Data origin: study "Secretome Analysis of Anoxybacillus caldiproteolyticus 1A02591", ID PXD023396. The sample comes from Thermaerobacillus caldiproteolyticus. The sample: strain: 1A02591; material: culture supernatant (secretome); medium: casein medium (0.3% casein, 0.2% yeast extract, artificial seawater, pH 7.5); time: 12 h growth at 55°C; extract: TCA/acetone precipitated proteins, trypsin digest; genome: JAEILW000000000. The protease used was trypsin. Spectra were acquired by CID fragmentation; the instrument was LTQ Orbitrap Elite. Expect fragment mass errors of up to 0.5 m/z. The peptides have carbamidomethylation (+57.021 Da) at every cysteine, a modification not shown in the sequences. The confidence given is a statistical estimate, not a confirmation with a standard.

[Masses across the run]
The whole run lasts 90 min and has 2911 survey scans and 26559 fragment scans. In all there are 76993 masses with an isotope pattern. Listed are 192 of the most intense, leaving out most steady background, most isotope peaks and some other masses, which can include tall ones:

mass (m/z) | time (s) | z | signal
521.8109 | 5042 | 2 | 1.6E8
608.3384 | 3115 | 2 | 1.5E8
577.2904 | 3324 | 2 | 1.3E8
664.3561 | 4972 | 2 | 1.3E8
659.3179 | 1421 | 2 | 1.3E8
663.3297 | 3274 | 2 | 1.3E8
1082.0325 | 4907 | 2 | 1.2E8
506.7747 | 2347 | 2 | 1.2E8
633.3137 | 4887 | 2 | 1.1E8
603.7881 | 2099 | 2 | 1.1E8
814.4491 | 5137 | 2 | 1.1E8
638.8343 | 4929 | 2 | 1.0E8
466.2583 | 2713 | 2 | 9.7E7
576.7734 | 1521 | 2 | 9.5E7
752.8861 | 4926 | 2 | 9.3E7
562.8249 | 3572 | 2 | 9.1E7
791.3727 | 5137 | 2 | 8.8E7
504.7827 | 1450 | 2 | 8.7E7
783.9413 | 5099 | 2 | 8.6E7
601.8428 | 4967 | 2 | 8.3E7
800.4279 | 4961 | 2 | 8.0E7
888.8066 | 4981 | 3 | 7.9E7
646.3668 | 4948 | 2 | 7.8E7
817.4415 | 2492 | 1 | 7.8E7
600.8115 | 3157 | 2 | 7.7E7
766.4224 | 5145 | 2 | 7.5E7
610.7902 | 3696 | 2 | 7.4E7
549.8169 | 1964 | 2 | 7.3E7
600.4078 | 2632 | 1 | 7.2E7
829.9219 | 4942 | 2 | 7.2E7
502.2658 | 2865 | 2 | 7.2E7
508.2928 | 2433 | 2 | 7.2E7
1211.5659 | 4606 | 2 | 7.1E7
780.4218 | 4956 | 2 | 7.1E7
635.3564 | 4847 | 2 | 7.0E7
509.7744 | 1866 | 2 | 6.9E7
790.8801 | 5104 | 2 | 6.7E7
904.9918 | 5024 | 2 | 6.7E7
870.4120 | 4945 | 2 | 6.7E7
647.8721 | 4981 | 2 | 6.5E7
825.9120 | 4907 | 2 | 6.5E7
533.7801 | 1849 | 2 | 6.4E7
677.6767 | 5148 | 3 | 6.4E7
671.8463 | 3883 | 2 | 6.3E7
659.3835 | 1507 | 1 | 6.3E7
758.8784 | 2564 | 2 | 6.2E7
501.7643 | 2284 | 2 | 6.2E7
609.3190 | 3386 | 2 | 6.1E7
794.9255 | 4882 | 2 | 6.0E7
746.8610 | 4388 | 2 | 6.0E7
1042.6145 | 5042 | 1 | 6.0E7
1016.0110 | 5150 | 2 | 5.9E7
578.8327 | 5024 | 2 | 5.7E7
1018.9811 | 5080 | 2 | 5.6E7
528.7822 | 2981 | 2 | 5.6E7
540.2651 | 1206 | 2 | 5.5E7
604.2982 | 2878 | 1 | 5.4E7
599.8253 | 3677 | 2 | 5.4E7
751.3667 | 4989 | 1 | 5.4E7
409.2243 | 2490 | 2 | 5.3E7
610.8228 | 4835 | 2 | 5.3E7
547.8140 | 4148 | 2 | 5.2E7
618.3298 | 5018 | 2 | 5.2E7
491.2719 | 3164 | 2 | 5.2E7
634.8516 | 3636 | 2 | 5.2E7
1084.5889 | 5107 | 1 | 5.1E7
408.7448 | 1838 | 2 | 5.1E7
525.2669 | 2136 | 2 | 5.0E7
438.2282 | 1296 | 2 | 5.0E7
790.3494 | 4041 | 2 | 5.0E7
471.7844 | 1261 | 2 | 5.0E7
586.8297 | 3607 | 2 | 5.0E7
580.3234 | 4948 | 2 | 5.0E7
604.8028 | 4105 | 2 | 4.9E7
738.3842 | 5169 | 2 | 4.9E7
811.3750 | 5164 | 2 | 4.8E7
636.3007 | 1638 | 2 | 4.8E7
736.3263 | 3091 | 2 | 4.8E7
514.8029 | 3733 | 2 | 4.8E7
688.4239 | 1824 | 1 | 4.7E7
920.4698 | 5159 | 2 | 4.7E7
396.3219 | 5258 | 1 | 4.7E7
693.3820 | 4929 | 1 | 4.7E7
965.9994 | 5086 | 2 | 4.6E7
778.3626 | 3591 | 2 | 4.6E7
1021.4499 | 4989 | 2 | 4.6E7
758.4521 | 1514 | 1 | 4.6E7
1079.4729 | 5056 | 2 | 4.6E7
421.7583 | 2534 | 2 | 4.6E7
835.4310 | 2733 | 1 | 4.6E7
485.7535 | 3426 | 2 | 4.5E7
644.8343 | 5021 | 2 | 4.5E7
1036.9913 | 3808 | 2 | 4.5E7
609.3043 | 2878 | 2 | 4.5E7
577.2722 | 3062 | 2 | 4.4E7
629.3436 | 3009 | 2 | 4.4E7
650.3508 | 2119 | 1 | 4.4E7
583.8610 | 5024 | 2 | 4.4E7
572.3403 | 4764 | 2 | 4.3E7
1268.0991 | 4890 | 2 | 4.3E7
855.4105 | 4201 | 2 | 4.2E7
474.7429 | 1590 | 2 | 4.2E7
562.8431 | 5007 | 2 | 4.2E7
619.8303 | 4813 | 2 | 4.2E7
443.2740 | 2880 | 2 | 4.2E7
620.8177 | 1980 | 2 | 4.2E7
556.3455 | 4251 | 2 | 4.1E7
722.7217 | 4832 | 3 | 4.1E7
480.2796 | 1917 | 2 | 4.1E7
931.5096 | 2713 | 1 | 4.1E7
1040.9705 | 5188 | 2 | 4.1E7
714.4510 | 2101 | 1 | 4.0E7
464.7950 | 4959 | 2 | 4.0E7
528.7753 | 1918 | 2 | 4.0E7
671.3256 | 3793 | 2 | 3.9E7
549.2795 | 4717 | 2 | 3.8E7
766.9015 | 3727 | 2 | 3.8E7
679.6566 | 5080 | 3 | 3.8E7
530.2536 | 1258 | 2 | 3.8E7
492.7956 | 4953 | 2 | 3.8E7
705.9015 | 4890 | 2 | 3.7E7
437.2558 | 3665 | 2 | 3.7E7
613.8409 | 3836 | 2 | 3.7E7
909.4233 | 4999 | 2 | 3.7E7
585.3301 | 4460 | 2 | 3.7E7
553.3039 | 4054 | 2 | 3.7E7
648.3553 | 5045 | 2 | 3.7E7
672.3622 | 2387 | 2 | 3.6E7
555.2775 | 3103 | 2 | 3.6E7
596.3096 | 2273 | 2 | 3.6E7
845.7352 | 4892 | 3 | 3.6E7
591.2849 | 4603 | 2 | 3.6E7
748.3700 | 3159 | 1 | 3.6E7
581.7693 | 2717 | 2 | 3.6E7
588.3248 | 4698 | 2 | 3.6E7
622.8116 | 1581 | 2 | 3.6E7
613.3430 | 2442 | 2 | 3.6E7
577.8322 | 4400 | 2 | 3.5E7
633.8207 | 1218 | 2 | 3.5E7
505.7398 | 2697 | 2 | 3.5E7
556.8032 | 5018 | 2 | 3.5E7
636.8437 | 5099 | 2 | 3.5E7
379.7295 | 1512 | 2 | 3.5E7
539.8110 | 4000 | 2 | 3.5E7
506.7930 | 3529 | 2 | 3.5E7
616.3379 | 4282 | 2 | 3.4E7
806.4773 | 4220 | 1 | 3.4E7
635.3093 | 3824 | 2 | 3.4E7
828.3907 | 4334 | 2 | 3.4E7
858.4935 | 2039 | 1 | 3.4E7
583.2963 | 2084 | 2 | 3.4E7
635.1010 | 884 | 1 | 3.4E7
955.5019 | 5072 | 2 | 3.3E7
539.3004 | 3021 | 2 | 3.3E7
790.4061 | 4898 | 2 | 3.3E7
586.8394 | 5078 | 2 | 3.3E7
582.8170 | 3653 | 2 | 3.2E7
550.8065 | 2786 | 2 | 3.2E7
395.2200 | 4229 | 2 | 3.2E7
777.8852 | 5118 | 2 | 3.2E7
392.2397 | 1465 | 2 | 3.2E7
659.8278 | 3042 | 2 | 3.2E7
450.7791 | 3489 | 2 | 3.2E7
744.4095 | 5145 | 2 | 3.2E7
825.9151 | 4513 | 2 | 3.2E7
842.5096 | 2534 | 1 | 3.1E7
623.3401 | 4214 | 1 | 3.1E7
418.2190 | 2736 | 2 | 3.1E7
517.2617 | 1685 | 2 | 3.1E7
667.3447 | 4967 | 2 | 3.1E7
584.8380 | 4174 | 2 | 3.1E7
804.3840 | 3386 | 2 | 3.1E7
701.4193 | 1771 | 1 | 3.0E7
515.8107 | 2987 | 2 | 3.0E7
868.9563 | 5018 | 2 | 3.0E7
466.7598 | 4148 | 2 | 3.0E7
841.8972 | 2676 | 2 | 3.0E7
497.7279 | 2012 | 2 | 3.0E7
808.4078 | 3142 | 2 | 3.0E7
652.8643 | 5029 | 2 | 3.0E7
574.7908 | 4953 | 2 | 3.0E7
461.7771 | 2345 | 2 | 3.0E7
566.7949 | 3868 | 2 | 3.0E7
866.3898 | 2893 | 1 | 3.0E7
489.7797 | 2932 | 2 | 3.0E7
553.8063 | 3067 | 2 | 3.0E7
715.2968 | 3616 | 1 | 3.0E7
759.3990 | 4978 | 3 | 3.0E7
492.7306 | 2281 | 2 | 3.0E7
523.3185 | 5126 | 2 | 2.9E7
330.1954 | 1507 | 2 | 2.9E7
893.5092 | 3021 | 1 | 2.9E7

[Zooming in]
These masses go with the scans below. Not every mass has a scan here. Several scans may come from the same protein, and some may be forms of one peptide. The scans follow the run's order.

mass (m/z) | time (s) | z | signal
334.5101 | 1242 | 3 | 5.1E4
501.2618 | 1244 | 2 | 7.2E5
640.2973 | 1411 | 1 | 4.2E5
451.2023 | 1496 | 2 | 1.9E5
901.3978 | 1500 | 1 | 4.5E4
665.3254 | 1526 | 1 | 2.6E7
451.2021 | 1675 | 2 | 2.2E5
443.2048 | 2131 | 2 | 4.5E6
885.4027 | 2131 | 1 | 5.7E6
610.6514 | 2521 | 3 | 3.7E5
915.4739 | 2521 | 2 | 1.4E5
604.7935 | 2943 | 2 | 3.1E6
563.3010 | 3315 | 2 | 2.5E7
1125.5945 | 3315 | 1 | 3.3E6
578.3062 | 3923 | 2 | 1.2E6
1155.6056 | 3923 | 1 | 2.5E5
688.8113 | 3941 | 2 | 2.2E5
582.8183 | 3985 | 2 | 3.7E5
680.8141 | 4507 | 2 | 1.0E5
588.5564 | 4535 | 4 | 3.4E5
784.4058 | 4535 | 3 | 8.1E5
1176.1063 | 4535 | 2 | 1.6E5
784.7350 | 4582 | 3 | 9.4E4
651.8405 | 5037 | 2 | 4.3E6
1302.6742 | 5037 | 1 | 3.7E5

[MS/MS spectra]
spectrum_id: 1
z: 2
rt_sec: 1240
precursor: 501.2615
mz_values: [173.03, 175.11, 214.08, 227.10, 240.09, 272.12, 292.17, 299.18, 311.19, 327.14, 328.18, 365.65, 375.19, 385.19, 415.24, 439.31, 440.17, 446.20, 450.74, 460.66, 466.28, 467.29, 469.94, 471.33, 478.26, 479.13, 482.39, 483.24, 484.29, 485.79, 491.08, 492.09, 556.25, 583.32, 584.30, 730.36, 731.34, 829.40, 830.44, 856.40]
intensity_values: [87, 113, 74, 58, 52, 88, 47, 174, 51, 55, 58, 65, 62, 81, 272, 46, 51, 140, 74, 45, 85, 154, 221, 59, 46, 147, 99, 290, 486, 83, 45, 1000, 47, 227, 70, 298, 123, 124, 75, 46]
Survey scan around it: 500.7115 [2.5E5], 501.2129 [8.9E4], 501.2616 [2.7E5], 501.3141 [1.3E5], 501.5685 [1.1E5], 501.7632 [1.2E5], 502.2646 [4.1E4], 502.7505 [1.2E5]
Match: TAVFHANNK [confident, 99%]
Protein: Phosphoglycerol transferase MdoB-like AlkP superfamily enzyme (HNR31_000223, A0A7W0BWI9, Thermaerobacillus caldiproteolyticus)
Matched peaks: b2+ (173.03), b3+ (272.12), y5++ (292.17), y6++ (365.65), y3+ (375.19), y7++ (415.24), y4+ (446.20), y8++ (450.74), precursor-H2O++ (492.09), b5+ (556.25), y5+ (583.32), y5+ iso1 (584.30), y6+ (730.36), y6+ iso1 (731.34), y7+ (829.40), y7+ iso1 (830.44)

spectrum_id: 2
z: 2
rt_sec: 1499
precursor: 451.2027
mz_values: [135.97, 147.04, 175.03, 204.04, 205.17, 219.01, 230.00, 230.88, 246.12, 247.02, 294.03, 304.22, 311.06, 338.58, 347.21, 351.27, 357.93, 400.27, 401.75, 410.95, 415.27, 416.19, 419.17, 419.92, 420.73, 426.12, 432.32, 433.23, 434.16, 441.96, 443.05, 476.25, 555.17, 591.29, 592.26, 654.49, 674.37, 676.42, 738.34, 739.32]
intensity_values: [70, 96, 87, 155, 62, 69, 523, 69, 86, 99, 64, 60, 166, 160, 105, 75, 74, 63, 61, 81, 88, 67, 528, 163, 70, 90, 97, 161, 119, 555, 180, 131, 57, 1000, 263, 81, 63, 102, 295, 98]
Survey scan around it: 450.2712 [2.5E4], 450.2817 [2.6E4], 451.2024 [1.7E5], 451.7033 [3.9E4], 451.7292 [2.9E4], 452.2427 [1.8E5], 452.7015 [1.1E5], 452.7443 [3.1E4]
Match: YM(ox)DESLK [confident, 99%]
Protein: Phosphoglycerol transferase MdoB-like AlkP superfamily enzyme (HNR31_000223, A0A7W0BWI9, Thermaerobacillus caldiproteolyticus)
Matched peaks: y1+ (147.04), b2-NH3+ (294.03), b2+ (311.06), y3+ (347.21), b3+ (426.12), precursor-H2O++ (441.96), y4+ (476.25), b4+ (555.17), y5+ (591.29), y5+ iso1 (592.26), y6+ (738.34), y6+ iso1 (739.32)

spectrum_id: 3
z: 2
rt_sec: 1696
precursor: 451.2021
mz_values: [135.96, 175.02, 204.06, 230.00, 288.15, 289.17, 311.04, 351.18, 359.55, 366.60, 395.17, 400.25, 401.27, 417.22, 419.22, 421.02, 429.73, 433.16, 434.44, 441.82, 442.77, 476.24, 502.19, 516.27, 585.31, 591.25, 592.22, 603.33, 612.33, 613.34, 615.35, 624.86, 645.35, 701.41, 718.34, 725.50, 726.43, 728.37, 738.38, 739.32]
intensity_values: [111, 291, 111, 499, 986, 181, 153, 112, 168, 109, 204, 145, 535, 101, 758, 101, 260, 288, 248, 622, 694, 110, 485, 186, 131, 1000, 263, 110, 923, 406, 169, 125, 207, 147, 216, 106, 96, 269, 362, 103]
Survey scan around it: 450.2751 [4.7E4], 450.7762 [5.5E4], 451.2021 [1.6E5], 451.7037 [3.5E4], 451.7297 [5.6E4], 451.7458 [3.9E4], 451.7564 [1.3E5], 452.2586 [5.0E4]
The same precursor as scan 2, but 3 min later. Recurring here: that scan's b2+, y4+, y5+ and y6+.
Match: YM(ox)DESLK [fairly confident, 90%]
Protein: Phosphoglycerol transferase MdoB-like AlkP superfamily enzyme (HNR31_000223, A0A7W0BWI9, Thermaerobacillus caldiproteolyticus)
Matched peaks: b2+ (311.04), precursor-H2O++ (441.82), y4+ (476.24), y5+ (591.25), y5+ iso1 (592.22), y6+ (738.38), y6+ iso1 (739.32)

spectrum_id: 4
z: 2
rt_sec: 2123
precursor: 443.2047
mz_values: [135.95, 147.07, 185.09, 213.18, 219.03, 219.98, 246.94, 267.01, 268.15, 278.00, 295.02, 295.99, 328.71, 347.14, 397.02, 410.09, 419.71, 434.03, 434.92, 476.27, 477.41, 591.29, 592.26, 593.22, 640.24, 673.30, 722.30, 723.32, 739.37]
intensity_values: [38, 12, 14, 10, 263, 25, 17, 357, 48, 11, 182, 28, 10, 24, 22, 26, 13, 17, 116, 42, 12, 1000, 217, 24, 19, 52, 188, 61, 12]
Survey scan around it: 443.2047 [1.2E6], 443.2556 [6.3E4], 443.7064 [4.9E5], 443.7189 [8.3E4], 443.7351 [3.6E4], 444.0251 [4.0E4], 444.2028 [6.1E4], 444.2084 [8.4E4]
Compared with scan 3, the neutral mass is about 15.99 Da lighter. The peaks in common include that scan's y4+ and y5+. Moved by the same mass: scan 3's b2+ to 295.02, y6+ to 722.30.
Match: YMDESLK [confident, 99%]
Protein: Phosphoglycerol transferase MdoB-like AlkP superfamily enzyme (HNR31_000223, A0A7W0BWI9, Thermaerobacillus caldiproteolyticus)
Matched peaks: y1+ (147.07), a2+ (267.01), b2+ (295.02), y3+ (347.14), b3+ (410.09), precursor-NH3++ (434.92), y4+ (476.27), y4+ iso1 (477.41), y5+ (591.29), y5+ iso1 (592.26), y6+ (722.30), y6+ iso1 (723.32)

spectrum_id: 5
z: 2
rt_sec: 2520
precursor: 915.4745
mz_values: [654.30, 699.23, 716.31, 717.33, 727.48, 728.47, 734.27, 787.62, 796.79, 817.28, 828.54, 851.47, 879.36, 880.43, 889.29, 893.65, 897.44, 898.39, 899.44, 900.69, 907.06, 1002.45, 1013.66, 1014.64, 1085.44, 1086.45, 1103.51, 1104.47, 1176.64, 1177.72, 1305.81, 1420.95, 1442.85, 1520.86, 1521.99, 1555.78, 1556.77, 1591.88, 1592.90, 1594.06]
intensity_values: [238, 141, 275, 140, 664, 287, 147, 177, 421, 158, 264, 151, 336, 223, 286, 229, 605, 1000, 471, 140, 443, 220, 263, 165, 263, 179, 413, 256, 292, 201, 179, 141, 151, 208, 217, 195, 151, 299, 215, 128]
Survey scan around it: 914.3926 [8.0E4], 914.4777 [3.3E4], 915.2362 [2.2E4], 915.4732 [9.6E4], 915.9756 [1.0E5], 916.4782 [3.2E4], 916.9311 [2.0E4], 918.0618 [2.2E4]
Match: THATNEYNATPEILKK [confident, 99%]
Protein: Phosphoglycerol transferase MdoB-like AlkP superfamily enzyme (HNR31_000223, A0A7W0BWI9, Thermaerobacillus caldiproteolyticus)
Matched peaks: b6+ (654.30), y6+ (727.48), y6+ iso1 (728.47), y14-H2O++ (787.62), y14++ (796.79), b7+ (817.28), y7+ (828.54), b9+ (1002.45), y9+ (1013.66), y9+ iso1 (1014.64), b10-H2O+ (1085.44), b10+ (1103.51), b10+ iso1 (1104.47), y10+ (1176.64), y10+ iso1 (1177.72), y11+ (1305.81), y13+ (1520.86), y13+ iso1 (1521.99), b14+ (1555.78), b14+ iso1 (1556.77), y14+ (1591.88), y14+ iso1 (1592.90)

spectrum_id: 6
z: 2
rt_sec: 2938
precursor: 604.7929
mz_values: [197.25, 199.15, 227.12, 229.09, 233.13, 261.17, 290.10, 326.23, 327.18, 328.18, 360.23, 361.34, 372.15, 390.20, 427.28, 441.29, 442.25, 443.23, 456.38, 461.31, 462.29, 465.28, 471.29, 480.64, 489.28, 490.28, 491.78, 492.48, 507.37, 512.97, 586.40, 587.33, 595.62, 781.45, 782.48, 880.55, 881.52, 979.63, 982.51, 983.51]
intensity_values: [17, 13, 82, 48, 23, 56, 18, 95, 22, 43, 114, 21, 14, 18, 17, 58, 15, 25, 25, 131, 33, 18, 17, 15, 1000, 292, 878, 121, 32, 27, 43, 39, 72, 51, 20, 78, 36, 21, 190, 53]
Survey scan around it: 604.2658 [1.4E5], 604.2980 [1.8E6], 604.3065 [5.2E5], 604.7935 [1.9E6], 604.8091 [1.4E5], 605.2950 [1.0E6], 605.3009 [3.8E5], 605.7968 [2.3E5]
Match: LIPEYTSDDR [tentative, 40%]
Protein: Phosphoglycerol transferase MdoB-like AlkP superfamily enzyme (HNR31_000223, A0A7W0BWI9, Thermaerobacillus caldiproteolyticus), if the peptide is right
Matched peaks: a2+ (199.15), b2+ (227.12), y2+ (290.10), y7++ (443.23), y8++ (491.78), y8+ (982.51), y8+ iso1 (983.51)

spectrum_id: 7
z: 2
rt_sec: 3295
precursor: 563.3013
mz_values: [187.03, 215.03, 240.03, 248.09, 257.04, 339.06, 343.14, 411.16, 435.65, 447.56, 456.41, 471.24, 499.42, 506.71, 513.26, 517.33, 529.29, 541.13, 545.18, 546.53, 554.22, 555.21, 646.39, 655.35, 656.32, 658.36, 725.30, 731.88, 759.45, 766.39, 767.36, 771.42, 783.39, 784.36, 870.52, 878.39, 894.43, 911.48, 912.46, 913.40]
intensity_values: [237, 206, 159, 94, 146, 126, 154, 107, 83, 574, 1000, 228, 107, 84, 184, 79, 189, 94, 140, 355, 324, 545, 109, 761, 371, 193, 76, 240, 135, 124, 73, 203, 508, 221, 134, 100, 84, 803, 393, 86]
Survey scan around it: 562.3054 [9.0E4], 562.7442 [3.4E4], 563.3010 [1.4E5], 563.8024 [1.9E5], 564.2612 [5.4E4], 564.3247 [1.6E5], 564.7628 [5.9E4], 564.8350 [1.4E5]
Match: TLQQPFYTK [confident, 99%]
Protein: Phosphoglycerol transferase MdoB-like AlkP superfamily enzyme (HNR31_000223, A0A7W0BWI9, Thermaerobacillus caldiproteolyticus)
Matched peaks: a2+ (187.03), b2+ (215.03), y2+ (248.09), b3+ (343.14), y3+ (411.16), y7++ (456.41), b4+ (471.24), y8++ (513.26), precursor-H2O++ (554.22), precursor-NH3++ (555.21), y5+ (655.35), y5+ iso1 (656.32), y6-NH3+ (766.39), y6-NH3+ iso1 (767.36), y6+ (783.39), y6+ iso1 (784.36), b7+ (878.39), y7-NH3+ (894.43), y7+ (911.48), y7+ iso1 (912.46)

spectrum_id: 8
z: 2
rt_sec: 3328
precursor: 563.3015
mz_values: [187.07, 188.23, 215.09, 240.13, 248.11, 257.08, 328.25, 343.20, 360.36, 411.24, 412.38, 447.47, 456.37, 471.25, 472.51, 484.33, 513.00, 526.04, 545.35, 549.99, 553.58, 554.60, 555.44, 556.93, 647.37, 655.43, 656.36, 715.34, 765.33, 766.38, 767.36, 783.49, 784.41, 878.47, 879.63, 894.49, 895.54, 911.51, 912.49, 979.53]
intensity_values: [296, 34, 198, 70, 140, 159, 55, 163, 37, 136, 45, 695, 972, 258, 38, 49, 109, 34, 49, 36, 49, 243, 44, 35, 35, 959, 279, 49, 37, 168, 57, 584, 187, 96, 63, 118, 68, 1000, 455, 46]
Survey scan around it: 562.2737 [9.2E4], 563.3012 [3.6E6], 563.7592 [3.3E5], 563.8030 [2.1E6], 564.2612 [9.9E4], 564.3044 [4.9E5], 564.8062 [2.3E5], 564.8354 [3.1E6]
Same precursor as scan 7. Recurring here: scan 7's b7+, y2+, y3+, y5+, y6+, y7+, y7++ and y8++.
Match: TLQQPFYTK [confident, 99%]
Protein: Phosphoglycerol transferase MdoB-like AlkP superfamily enzyme (HNR31_000223, A0A7W0BWI9, Thermaerobacillus caldiproteolyticus)
Matched peaks: a2+ (187.07), b2+ (215.09), y2+ (248.11), y5++ (328.25), b3+ (343.20), y3+ (411.24), y3+ iso1 (412.38), y7-H2O++ (447.47), y7++ (456.37), b4+ (471.25), y8++ (513.00), precursor-H2O++ (554.60), y5+ (655.43), y5+ iso1 (656.36), b6+ (715.34), y6-H2O+ (765.33), y6-NH3+ (766.38), y6-NH3+ iso1 (767.36), y6+ (783.49), y6+ iso1 (784.41), b7+ (878.47), b7+ iso1 (879.63), y7-NH3+ (894.49), y7-NH3+ iso1 (895.54), y7+ (911.51), y7+ iso1 (912.49), b8+ (979.53)

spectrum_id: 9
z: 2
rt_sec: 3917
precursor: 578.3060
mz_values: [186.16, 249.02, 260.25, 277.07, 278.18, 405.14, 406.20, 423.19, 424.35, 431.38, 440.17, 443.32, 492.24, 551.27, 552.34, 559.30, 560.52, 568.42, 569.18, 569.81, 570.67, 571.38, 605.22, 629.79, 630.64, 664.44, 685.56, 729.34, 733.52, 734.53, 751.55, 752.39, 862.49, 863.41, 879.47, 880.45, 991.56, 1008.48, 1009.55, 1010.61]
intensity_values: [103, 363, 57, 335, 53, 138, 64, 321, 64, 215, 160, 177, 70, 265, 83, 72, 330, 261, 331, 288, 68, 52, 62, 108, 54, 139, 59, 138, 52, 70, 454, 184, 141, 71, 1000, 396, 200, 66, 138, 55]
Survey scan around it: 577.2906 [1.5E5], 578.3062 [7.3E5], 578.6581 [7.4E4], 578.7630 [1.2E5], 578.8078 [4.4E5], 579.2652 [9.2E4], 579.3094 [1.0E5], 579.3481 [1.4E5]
Match: FEQSLQYLK [confident, 99%]
Protein: Phosphoglycerol transferase MdoB-like AlkP superfamily enzyme (HNR31_000223, A0A7W0BWI9, Thermaerobacillus caldiproteolyticus)
Matched peaks: a2+ (249.02), y2+ (260.25), b2+ (277.07), b3+ (405.14), y3+ (423.19), y3+ iso1 (424.35), y7-H2O++ (431.38), y7++ (440.17), b4+ (492.24), y4+ (551.27), y4+ iso1 (552.34), precursor-H2O++ (569.18), b5+ (605.22), y5+ (664.44), y6-NH3+ (734.53), y6+ (751.55), y6+ iso1 (752.39), y7-NH3+ (862.49), y7-NH3+ iso1 (863.41), y7+ (879.47), y7+ iso1 (880.45), b8-H2O+ or y8-NH3+ (991.56), y8+ (1008.48), b8+ (1009.55), b8+ iso1 (1010.61)

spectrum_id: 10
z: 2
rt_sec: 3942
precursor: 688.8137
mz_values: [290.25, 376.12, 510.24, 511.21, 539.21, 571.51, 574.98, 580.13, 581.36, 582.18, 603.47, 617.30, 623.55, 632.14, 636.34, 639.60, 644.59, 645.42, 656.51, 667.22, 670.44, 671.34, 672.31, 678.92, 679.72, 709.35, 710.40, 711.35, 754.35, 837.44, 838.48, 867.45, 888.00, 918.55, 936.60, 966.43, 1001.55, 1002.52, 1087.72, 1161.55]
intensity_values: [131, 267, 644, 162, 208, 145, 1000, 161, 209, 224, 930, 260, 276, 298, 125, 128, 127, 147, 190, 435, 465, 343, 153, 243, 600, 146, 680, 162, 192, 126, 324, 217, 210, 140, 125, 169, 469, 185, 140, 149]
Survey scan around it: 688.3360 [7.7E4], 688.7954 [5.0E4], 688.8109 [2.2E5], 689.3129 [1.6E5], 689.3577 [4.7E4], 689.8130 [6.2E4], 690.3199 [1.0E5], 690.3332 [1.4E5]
Match: DIM(ox)YQSLGYDR [confident, 99%]
Protein: Phosphoglycerol transferase MdoB-like AlkP superfamily enzyme (HNR31_000223, A0A7W0BWI9, Thermaerobacillus caldiproteolyticus)
Matched peaks: y2+ (290.25), b3+ (376.12), y4+ (510.24), y4+ iso1 (511.21), b4+ (539.21), y9++ (574.98), b5+ (667.22), precursor-H2O++ (679.72), y6+ (710.40), y6+ iso1 (711.35), b6+ (754.35), y7+ (838.48), b7+ (867.45), y8+ (1001.55), y8+ iso1 (1002.52)

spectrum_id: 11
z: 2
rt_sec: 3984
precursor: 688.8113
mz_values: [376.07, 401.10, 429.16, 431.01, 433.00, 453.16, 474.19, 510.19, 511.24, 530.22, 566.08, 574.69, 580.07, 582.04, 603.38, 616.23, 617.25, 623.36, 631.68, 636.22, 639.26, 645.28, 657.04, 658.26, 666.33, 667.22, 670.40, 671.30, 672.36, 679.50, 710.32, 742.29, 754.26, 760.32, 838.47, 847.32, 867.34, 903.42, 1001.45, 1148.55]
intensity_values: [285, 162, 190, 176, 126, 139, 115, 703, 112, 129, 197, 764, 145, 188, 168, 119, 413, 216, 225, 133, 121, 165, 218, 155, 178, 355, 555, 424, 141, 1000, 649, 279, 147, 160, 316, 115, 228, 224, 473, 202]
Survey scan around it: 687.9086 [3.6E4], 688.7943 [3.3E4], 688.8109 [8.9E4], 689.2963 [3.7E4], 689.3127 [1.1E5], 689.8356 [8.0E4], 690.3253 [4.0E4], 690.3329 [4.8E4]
The same precursor as scan 10. Shared peaks include that scan's b5+, b6+, b7+, y4+, y6+, y7+, y8+ and y9++.
Match: DIM(ox)YQSLGYDR [confident, 99%]
Protein: Phosphoglycerol transferase MdoB-like AlkP superfamily enzyme (HNR31_000223, A0A7W0BWI9, Thermaerobacillus caldiproteolyticus)
Matched peaks: b3+ (376.07), y3+ (453.16), y4+ (510.19), y9++ (574.69), y5+ (623.36), a5+ (639.26), b5+ (667.22), precursor-H2O++ (679.50), y6+ (710.32), b6+ (754.26), y7+ (838.47), b7+ (867.34), y8+ (1001.45), y9+ (1148.55)

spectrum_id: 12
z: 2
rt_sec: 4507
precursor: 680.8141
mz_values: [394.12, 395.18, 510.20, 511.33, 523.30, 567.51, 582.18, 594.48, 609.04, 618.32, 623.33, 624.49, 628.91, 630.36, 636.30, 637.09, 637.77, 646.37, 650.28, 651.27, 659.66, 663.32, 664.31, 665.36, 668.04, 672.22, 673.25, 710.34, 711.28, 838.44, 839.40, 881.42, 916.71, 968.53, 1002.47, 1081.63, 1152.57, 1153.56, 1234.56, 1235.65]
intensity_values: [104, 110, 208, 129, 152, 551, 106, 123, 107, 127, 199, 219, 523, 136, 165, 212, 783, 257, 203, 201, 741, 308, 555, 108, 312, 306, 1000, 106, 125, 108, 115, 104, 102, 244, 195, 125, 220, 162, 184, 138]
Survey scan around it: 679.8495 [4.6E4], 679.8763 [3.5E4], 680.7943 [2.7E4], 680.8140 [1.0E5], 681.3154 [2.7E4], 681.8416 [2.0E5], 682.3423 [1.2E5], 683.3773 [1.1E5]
Compared with scan 11, the neutral mass is about 15.99 Da lighter. The peaks in common include scan 11's y4+, y5+, y6+ and y7+.
Match: DIMYQSLGYDR [fairly confident, 90%]
Protein: Phosphoglycerol transferase MdoB-like AlkP superfamily enzyme (HNR31_000223, A0A7W0BWI9, Thermaerobacillus caldiproteolyticus)
Matched peaks: y4+ (510.20), b4+ (523.30), y5+ (623.33), precursor-H2O++ (672.22), y6+ (710.34), y7+ (838.44)

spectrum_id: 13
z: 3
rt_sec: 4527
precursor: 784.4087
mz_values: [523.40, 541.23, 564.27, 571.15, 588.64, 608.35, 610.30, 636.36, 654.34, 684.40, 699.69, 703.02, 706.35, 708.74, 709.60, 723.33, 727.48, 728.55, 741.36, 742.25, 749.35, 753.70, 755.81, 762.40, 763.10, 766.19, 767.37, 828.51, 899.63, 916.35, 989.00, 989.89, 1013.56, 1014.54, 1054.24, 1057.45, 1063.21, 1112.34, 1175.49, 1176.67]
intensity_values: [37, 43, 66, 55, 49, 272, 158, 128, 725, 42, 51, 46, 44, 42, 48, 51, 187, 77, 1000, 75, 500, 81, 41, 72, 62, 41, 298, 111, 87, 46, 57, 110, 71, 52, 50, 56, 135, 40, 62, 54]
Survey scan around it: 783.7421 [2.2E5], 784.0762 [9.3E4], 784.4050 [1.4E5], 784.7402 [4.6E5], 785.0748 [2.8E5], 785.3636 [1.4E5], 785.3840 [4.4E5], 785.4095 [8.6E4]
Relative to scan 5, the neutral mass is about 521.27 Da heavier. Recurring here: that scan's y6+, y7+ and y9+. Moved by the same mass: that scan's b6+ to 1175.49 (b11+ here).
Match: GAVFFTHATNEYNATPEILKK [fairly confident, 90%]
Protein: Phosphoglycerol transferase MdoB-like AlkP superfamily enzyme (HNR31_000223, A0A7W0BWI9, Thermaerobacillus caldiproteolyticus)
Matched peaks: y6+ (727.48), y6+ iso1 (728.55), b14-H2O++ or b14-NH3++ (753.70), b14++ (762.40), y7+ (828.51), y8+ (899.63), y17++ (989.00), y9+ (1013.56), y9+ iso1 (1014.54), b11+ (1175.49)

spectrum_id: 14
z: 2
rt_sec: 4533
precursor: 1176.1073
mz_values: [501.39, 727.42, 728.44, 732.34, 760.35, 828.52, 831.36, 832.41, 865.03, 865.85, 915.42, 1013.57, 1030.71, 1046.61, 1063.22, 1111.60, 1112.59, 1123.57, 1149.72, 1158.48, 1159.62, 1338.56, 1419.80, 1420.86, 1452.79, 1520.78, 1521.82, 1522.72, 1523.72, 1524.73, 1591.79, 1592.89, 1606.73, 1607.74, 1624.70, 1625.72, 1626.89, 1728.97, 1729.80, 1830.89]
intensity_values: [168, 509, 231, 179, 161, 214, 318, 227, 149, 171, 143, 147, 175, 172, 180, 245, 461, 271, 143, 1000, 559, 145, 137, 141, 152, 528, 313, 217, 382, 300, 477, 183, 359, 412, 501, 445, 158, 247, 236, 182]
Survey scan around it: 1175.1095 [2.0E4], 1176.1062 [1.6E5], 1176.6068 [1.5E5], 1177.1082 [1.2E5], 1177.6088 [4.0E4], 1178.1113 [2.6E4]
Same neutral mass as scan 13, in a different charge state and at about the same time. Shared peaks include scan 13's y6+, y7+ and y9+.
Match: GAVFFTHATNEYNATPEILKK [confident, 99%]
Protein: Phosphoglycerol transferase MdoB-like AlkP superfamily enzyme (HNR31_000223, A0A7W0BWI9, Thermaerobacillus caldiproteolyticus)
Matched peaks: y4+ (501.39), y6+ (727.42), y6+ iso1 (728.44), a7+ (732.34), b7+ (760.35), y7+ (828.52), b8+ (831.36), y15++ (865.03), y16++ or b9-NH3+ (915.42), y9+ (1013.57), b10+ (1046.61), b11-NH3+ (1158.48), b11-NH3+ iso1 (1159.62), b12+ (1338.56), y12+ (1419.80), y12+ iso1 (1420.86), y13+ (1520.78), y13+ iso1 (1521.82), b14+ (1523.72), b14+ iso1 (1524.73), y14+ (1591.79), y14+ iso1 (1592.89), b15-H2O+ (1606.73), b15+ (1624.70), b15+ iso1 (1625.72), y15+ (1728.97), y15+ iso1 (1729.80)

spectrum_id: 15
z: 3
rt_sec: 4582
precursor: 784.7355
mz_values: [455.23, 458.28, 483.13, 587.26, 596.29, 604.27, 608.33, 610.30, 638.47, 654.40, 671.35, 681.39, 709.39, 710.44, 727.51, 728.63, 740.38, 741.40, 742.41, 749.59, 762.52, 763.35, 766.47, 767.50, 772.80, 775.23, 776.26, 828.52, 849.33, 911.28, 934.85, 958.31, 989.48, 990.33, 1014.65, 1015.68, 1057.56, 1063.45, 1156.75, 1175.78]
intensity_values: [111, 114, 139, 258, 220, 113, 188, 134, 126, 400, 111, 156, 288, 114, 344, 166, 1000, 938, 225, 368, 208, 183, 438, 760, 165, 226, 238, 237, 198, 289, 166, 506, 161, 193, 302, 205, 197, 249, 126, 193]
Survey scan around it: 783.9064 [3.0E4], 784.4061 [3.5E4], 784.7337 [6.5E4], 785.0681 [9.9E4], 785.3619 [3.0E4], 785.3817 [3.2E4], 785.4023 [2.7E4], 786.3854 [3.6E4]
Compared with scan 13, this peptide measures about 0.98 Da heavier. Recurring here: that scan's b11+, y6+, y7+ and y17++.
Match: GAVFFTHATNEYN(deam)ATPEILKK [tentative, 55%] or GAVFFTHATN(deam)EYNATPEILKK [doubtful, 15%]
Protein: Phosphoglycerol transferase MdoB-like AlkP superfamily enzyme (HNR31_000223, A0A7W0BWI9, Thermaerobacillus caldiproteolyticus), if the peptide is right
Matched peaks (best match): y18+++ or y6-H2O+ (709.39), y6+ (727.51), y6+ iso1 (728.63), y7+ (828.52), y17++ (989.48), y9+ (1014.65), y9+ iso1 (1015.68), y18++ (1063.45), b11+ (1175.78)

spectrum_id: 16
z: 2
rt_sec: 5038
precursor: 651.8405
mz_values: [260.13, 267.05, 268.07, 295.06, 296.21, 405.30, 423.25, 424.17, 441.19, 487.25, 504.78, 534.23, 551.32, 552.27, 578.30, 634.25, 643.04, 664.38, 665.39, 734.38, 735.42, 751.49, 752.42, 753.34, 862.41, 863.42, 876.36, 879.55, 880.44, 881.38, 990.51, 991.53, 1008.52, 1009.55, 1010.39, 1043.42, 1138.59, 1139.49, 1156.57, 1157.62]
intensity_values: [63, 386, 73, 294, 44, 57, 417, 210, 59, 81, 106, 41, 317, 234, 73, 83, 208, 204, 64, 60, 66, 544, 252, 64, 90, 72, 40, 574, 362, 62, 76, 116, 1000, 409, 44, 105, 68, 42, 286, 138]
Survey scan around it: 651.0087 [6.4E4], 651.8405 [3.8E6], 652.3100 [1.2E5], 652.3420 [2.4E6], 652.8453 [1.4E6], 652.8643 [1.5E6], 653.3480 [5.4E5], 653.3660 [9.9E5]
Relative to scan 9, the neutral mass is about 147.07 Da heavier. The peaks in common include that scan's y2+, y3+, y4+, y5+, y6+, y7+ and y8+. Shifted by that mass: that scan's b2+ to 424.17 (b3+ here), b3+ to 552.27 (b4+ here), b8+ to 1156.57 (b9+ here).
Match: FFEQSLQYLK [confident, 99%]
Protein: Phosphoglycerol transferase MdoB-like AlkP superfamily enzyme (HNR31_000223, A0A7W0BWI9, Thermaerobacillus caldiproteolyticus)
Matched peaks: y2+ (260.13), a2+ (267.05), b2+ (295.06), y3-H2O+ (405.30), y3+ (423.25), b3+ (424.17), y8++ (504.78), b4-H2O+ (534.23), y4+ (551.32), b4+ (552.27), y9++ (578.30), precursor-H2O++ (643.04), y5+ (664.38), y5+ iso1 (665.39), b6-NH3+ (735.42), y6+ (751.49), b7-H2O+ (862.41), y7+ (879.55), y8-H2O+ (990.51), y8-NH3+ (991.53), y8+ (1008.52), y8+ iso1 (1009.55), b8+ (1043.42), b9+ (1156.57), b9+ iso1 (1157.62)

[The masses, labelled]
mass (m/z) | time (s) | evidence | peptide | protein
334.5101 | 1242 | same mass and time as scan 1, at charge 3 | TAVFHANNK | Phosphoglycerol transferase MdoB-like AlkP superfamily enzyme (A0A7W0BWI9)
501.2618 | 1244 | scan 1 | TAVFHANNK | Phosphoglycerol transferase MdoB-like AlkP superfamily enzyme (A0A7W0BWI9)
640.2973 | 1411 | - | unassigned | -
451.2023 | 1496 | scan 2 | YM(ox)DESLK | Phosphoglycerol transferase MdoB-like AlkP superfamily enzyme (A0A7W0BWI9)
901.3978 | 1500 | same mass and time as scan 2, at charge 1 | YM(ox)DESLK | Phosphoglycerol transferase MdoB-like AlkP superfamily enzyme (A0A7W0BWI9)
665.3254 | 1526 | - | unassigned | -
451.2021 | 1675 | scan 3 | YM(ox)DESLK | Phosphoglycerol transferase MdoB-like AlkP superfamily enzyme (A0A7W0BWI9)
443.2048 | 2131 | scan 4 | YMDESLK | Phosphoglycerol transferase MdoB-like AlkP superfamily enzyme (A0A7W0BWI9)
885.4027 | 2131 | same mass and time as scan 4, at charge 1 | YMDESLK | Phosphoglycerol transferase MdoB-like AlkP superfamily enzyme (A0A7W0BWI9)
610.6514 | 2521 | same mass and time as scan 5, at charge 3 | THATNEYNATPEILKK | Phosphoglycerol transferase MdoB-like AlkP superfamily enzyme (A0A7W0BWI9)
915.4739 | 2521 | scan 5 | THATNEYNATPEILKK | Phosphoglycerol transferase MdoB-like AlkP superfamily enzyme (A0A7W0BWI9)
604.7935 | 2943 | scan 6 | LIPEYTSDDR (only a guess) | Phosphoglycerol transferase MdoB-like AlkP superfamily enzyme (A0A7W0BWI9), if the peptide is right
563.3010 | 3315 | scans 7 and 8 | TLQQPFYTK | Phosphoglycerol transferase MdoB-like AlkP superfamily enzyme (A0A7W0BWI9)
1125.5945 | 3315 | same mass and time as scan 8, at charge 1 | TLQQPFYTK | Phosphoglycerol transferase MdoB-like AlkP superfamily enzyme (A0A7W0BWI9)
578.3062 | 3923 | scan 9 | FEQSLQYLK | Phosphoglycerol transferase MdoB-like AlkP superfamily enzyme (A0A7W0BWI9)
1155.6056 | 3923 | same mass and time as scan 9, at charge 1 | FEQSLQYLK | Phosphoglycerol transferase MdoB-like AlkP superfamily enzyme (A0A7W0BWI9)
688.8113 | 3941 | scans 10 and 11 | DIM(ox)YQSLGYDR | Phosphoglycerol transferase MdoB-like AlkP superfamily enzyme (A0A7W0BWI9)
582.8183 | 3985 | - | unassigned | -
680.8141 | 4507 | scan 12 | DIMYQSLGYDR | Phosphoglycerol transferase MdoB-like AlkP superfamily enzyme (A0A7W0BWI9)
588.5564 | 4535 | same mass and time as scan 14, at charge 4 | GAVFFTHATNEYNATPEILKK | Phosphoglycerol transferase MdoB-like AlkP superfamily enzyme (A0A7W0BWI9)
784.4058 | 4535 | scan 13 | GAVFFTHATNEYNATPEILKK | Phosphoglycerol transferase MdoB-like AlkP superfamily enzyme (A0A7W0BWI9)
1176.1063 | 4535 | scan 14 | GAVFFTHATNEYNATPEILKK | Phosphoglycerol transferase MdoB-like AlkP superfamily enzyme (A0A7W0BWI9)
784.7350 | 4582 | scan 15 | GAVFFTHATNEYN(deam)ATPEILKK (uncertain) | Phosphoglycerol transferase MdoB-like AlkP superfamily enzyme (A0A7W0BWI9), if the peptide is right
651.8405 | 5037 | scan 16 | FFEQSLQYLK | Phosphoglycerol transferase MdoB-like AlkP superfamily enzyme (A0A7W0BWI9)
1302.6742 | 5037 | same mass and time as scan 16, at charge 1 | FFEQSLQYLK | Phosphoglycerol transferase MdoB-like AlkP superfamily enzyme (A0A7W0BWI9)

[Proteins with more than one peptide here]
- Scans 1, 2, 3, 4, 5, 7, 8, 9, 10, 11, 12, 13, 14 and 16: 8 peptides of Phosphoglycerol transferase MdoB-like AlkP superfamily enzyme (HNR31_000223, A0A7W0BWI9, Thermaerobacillus caldiproteolyticus). These scans cover residues 312-332, 337-345, 351-361, 385-403 and 441-447 of its 619 residues. Scans 6 and 15 may belong here too.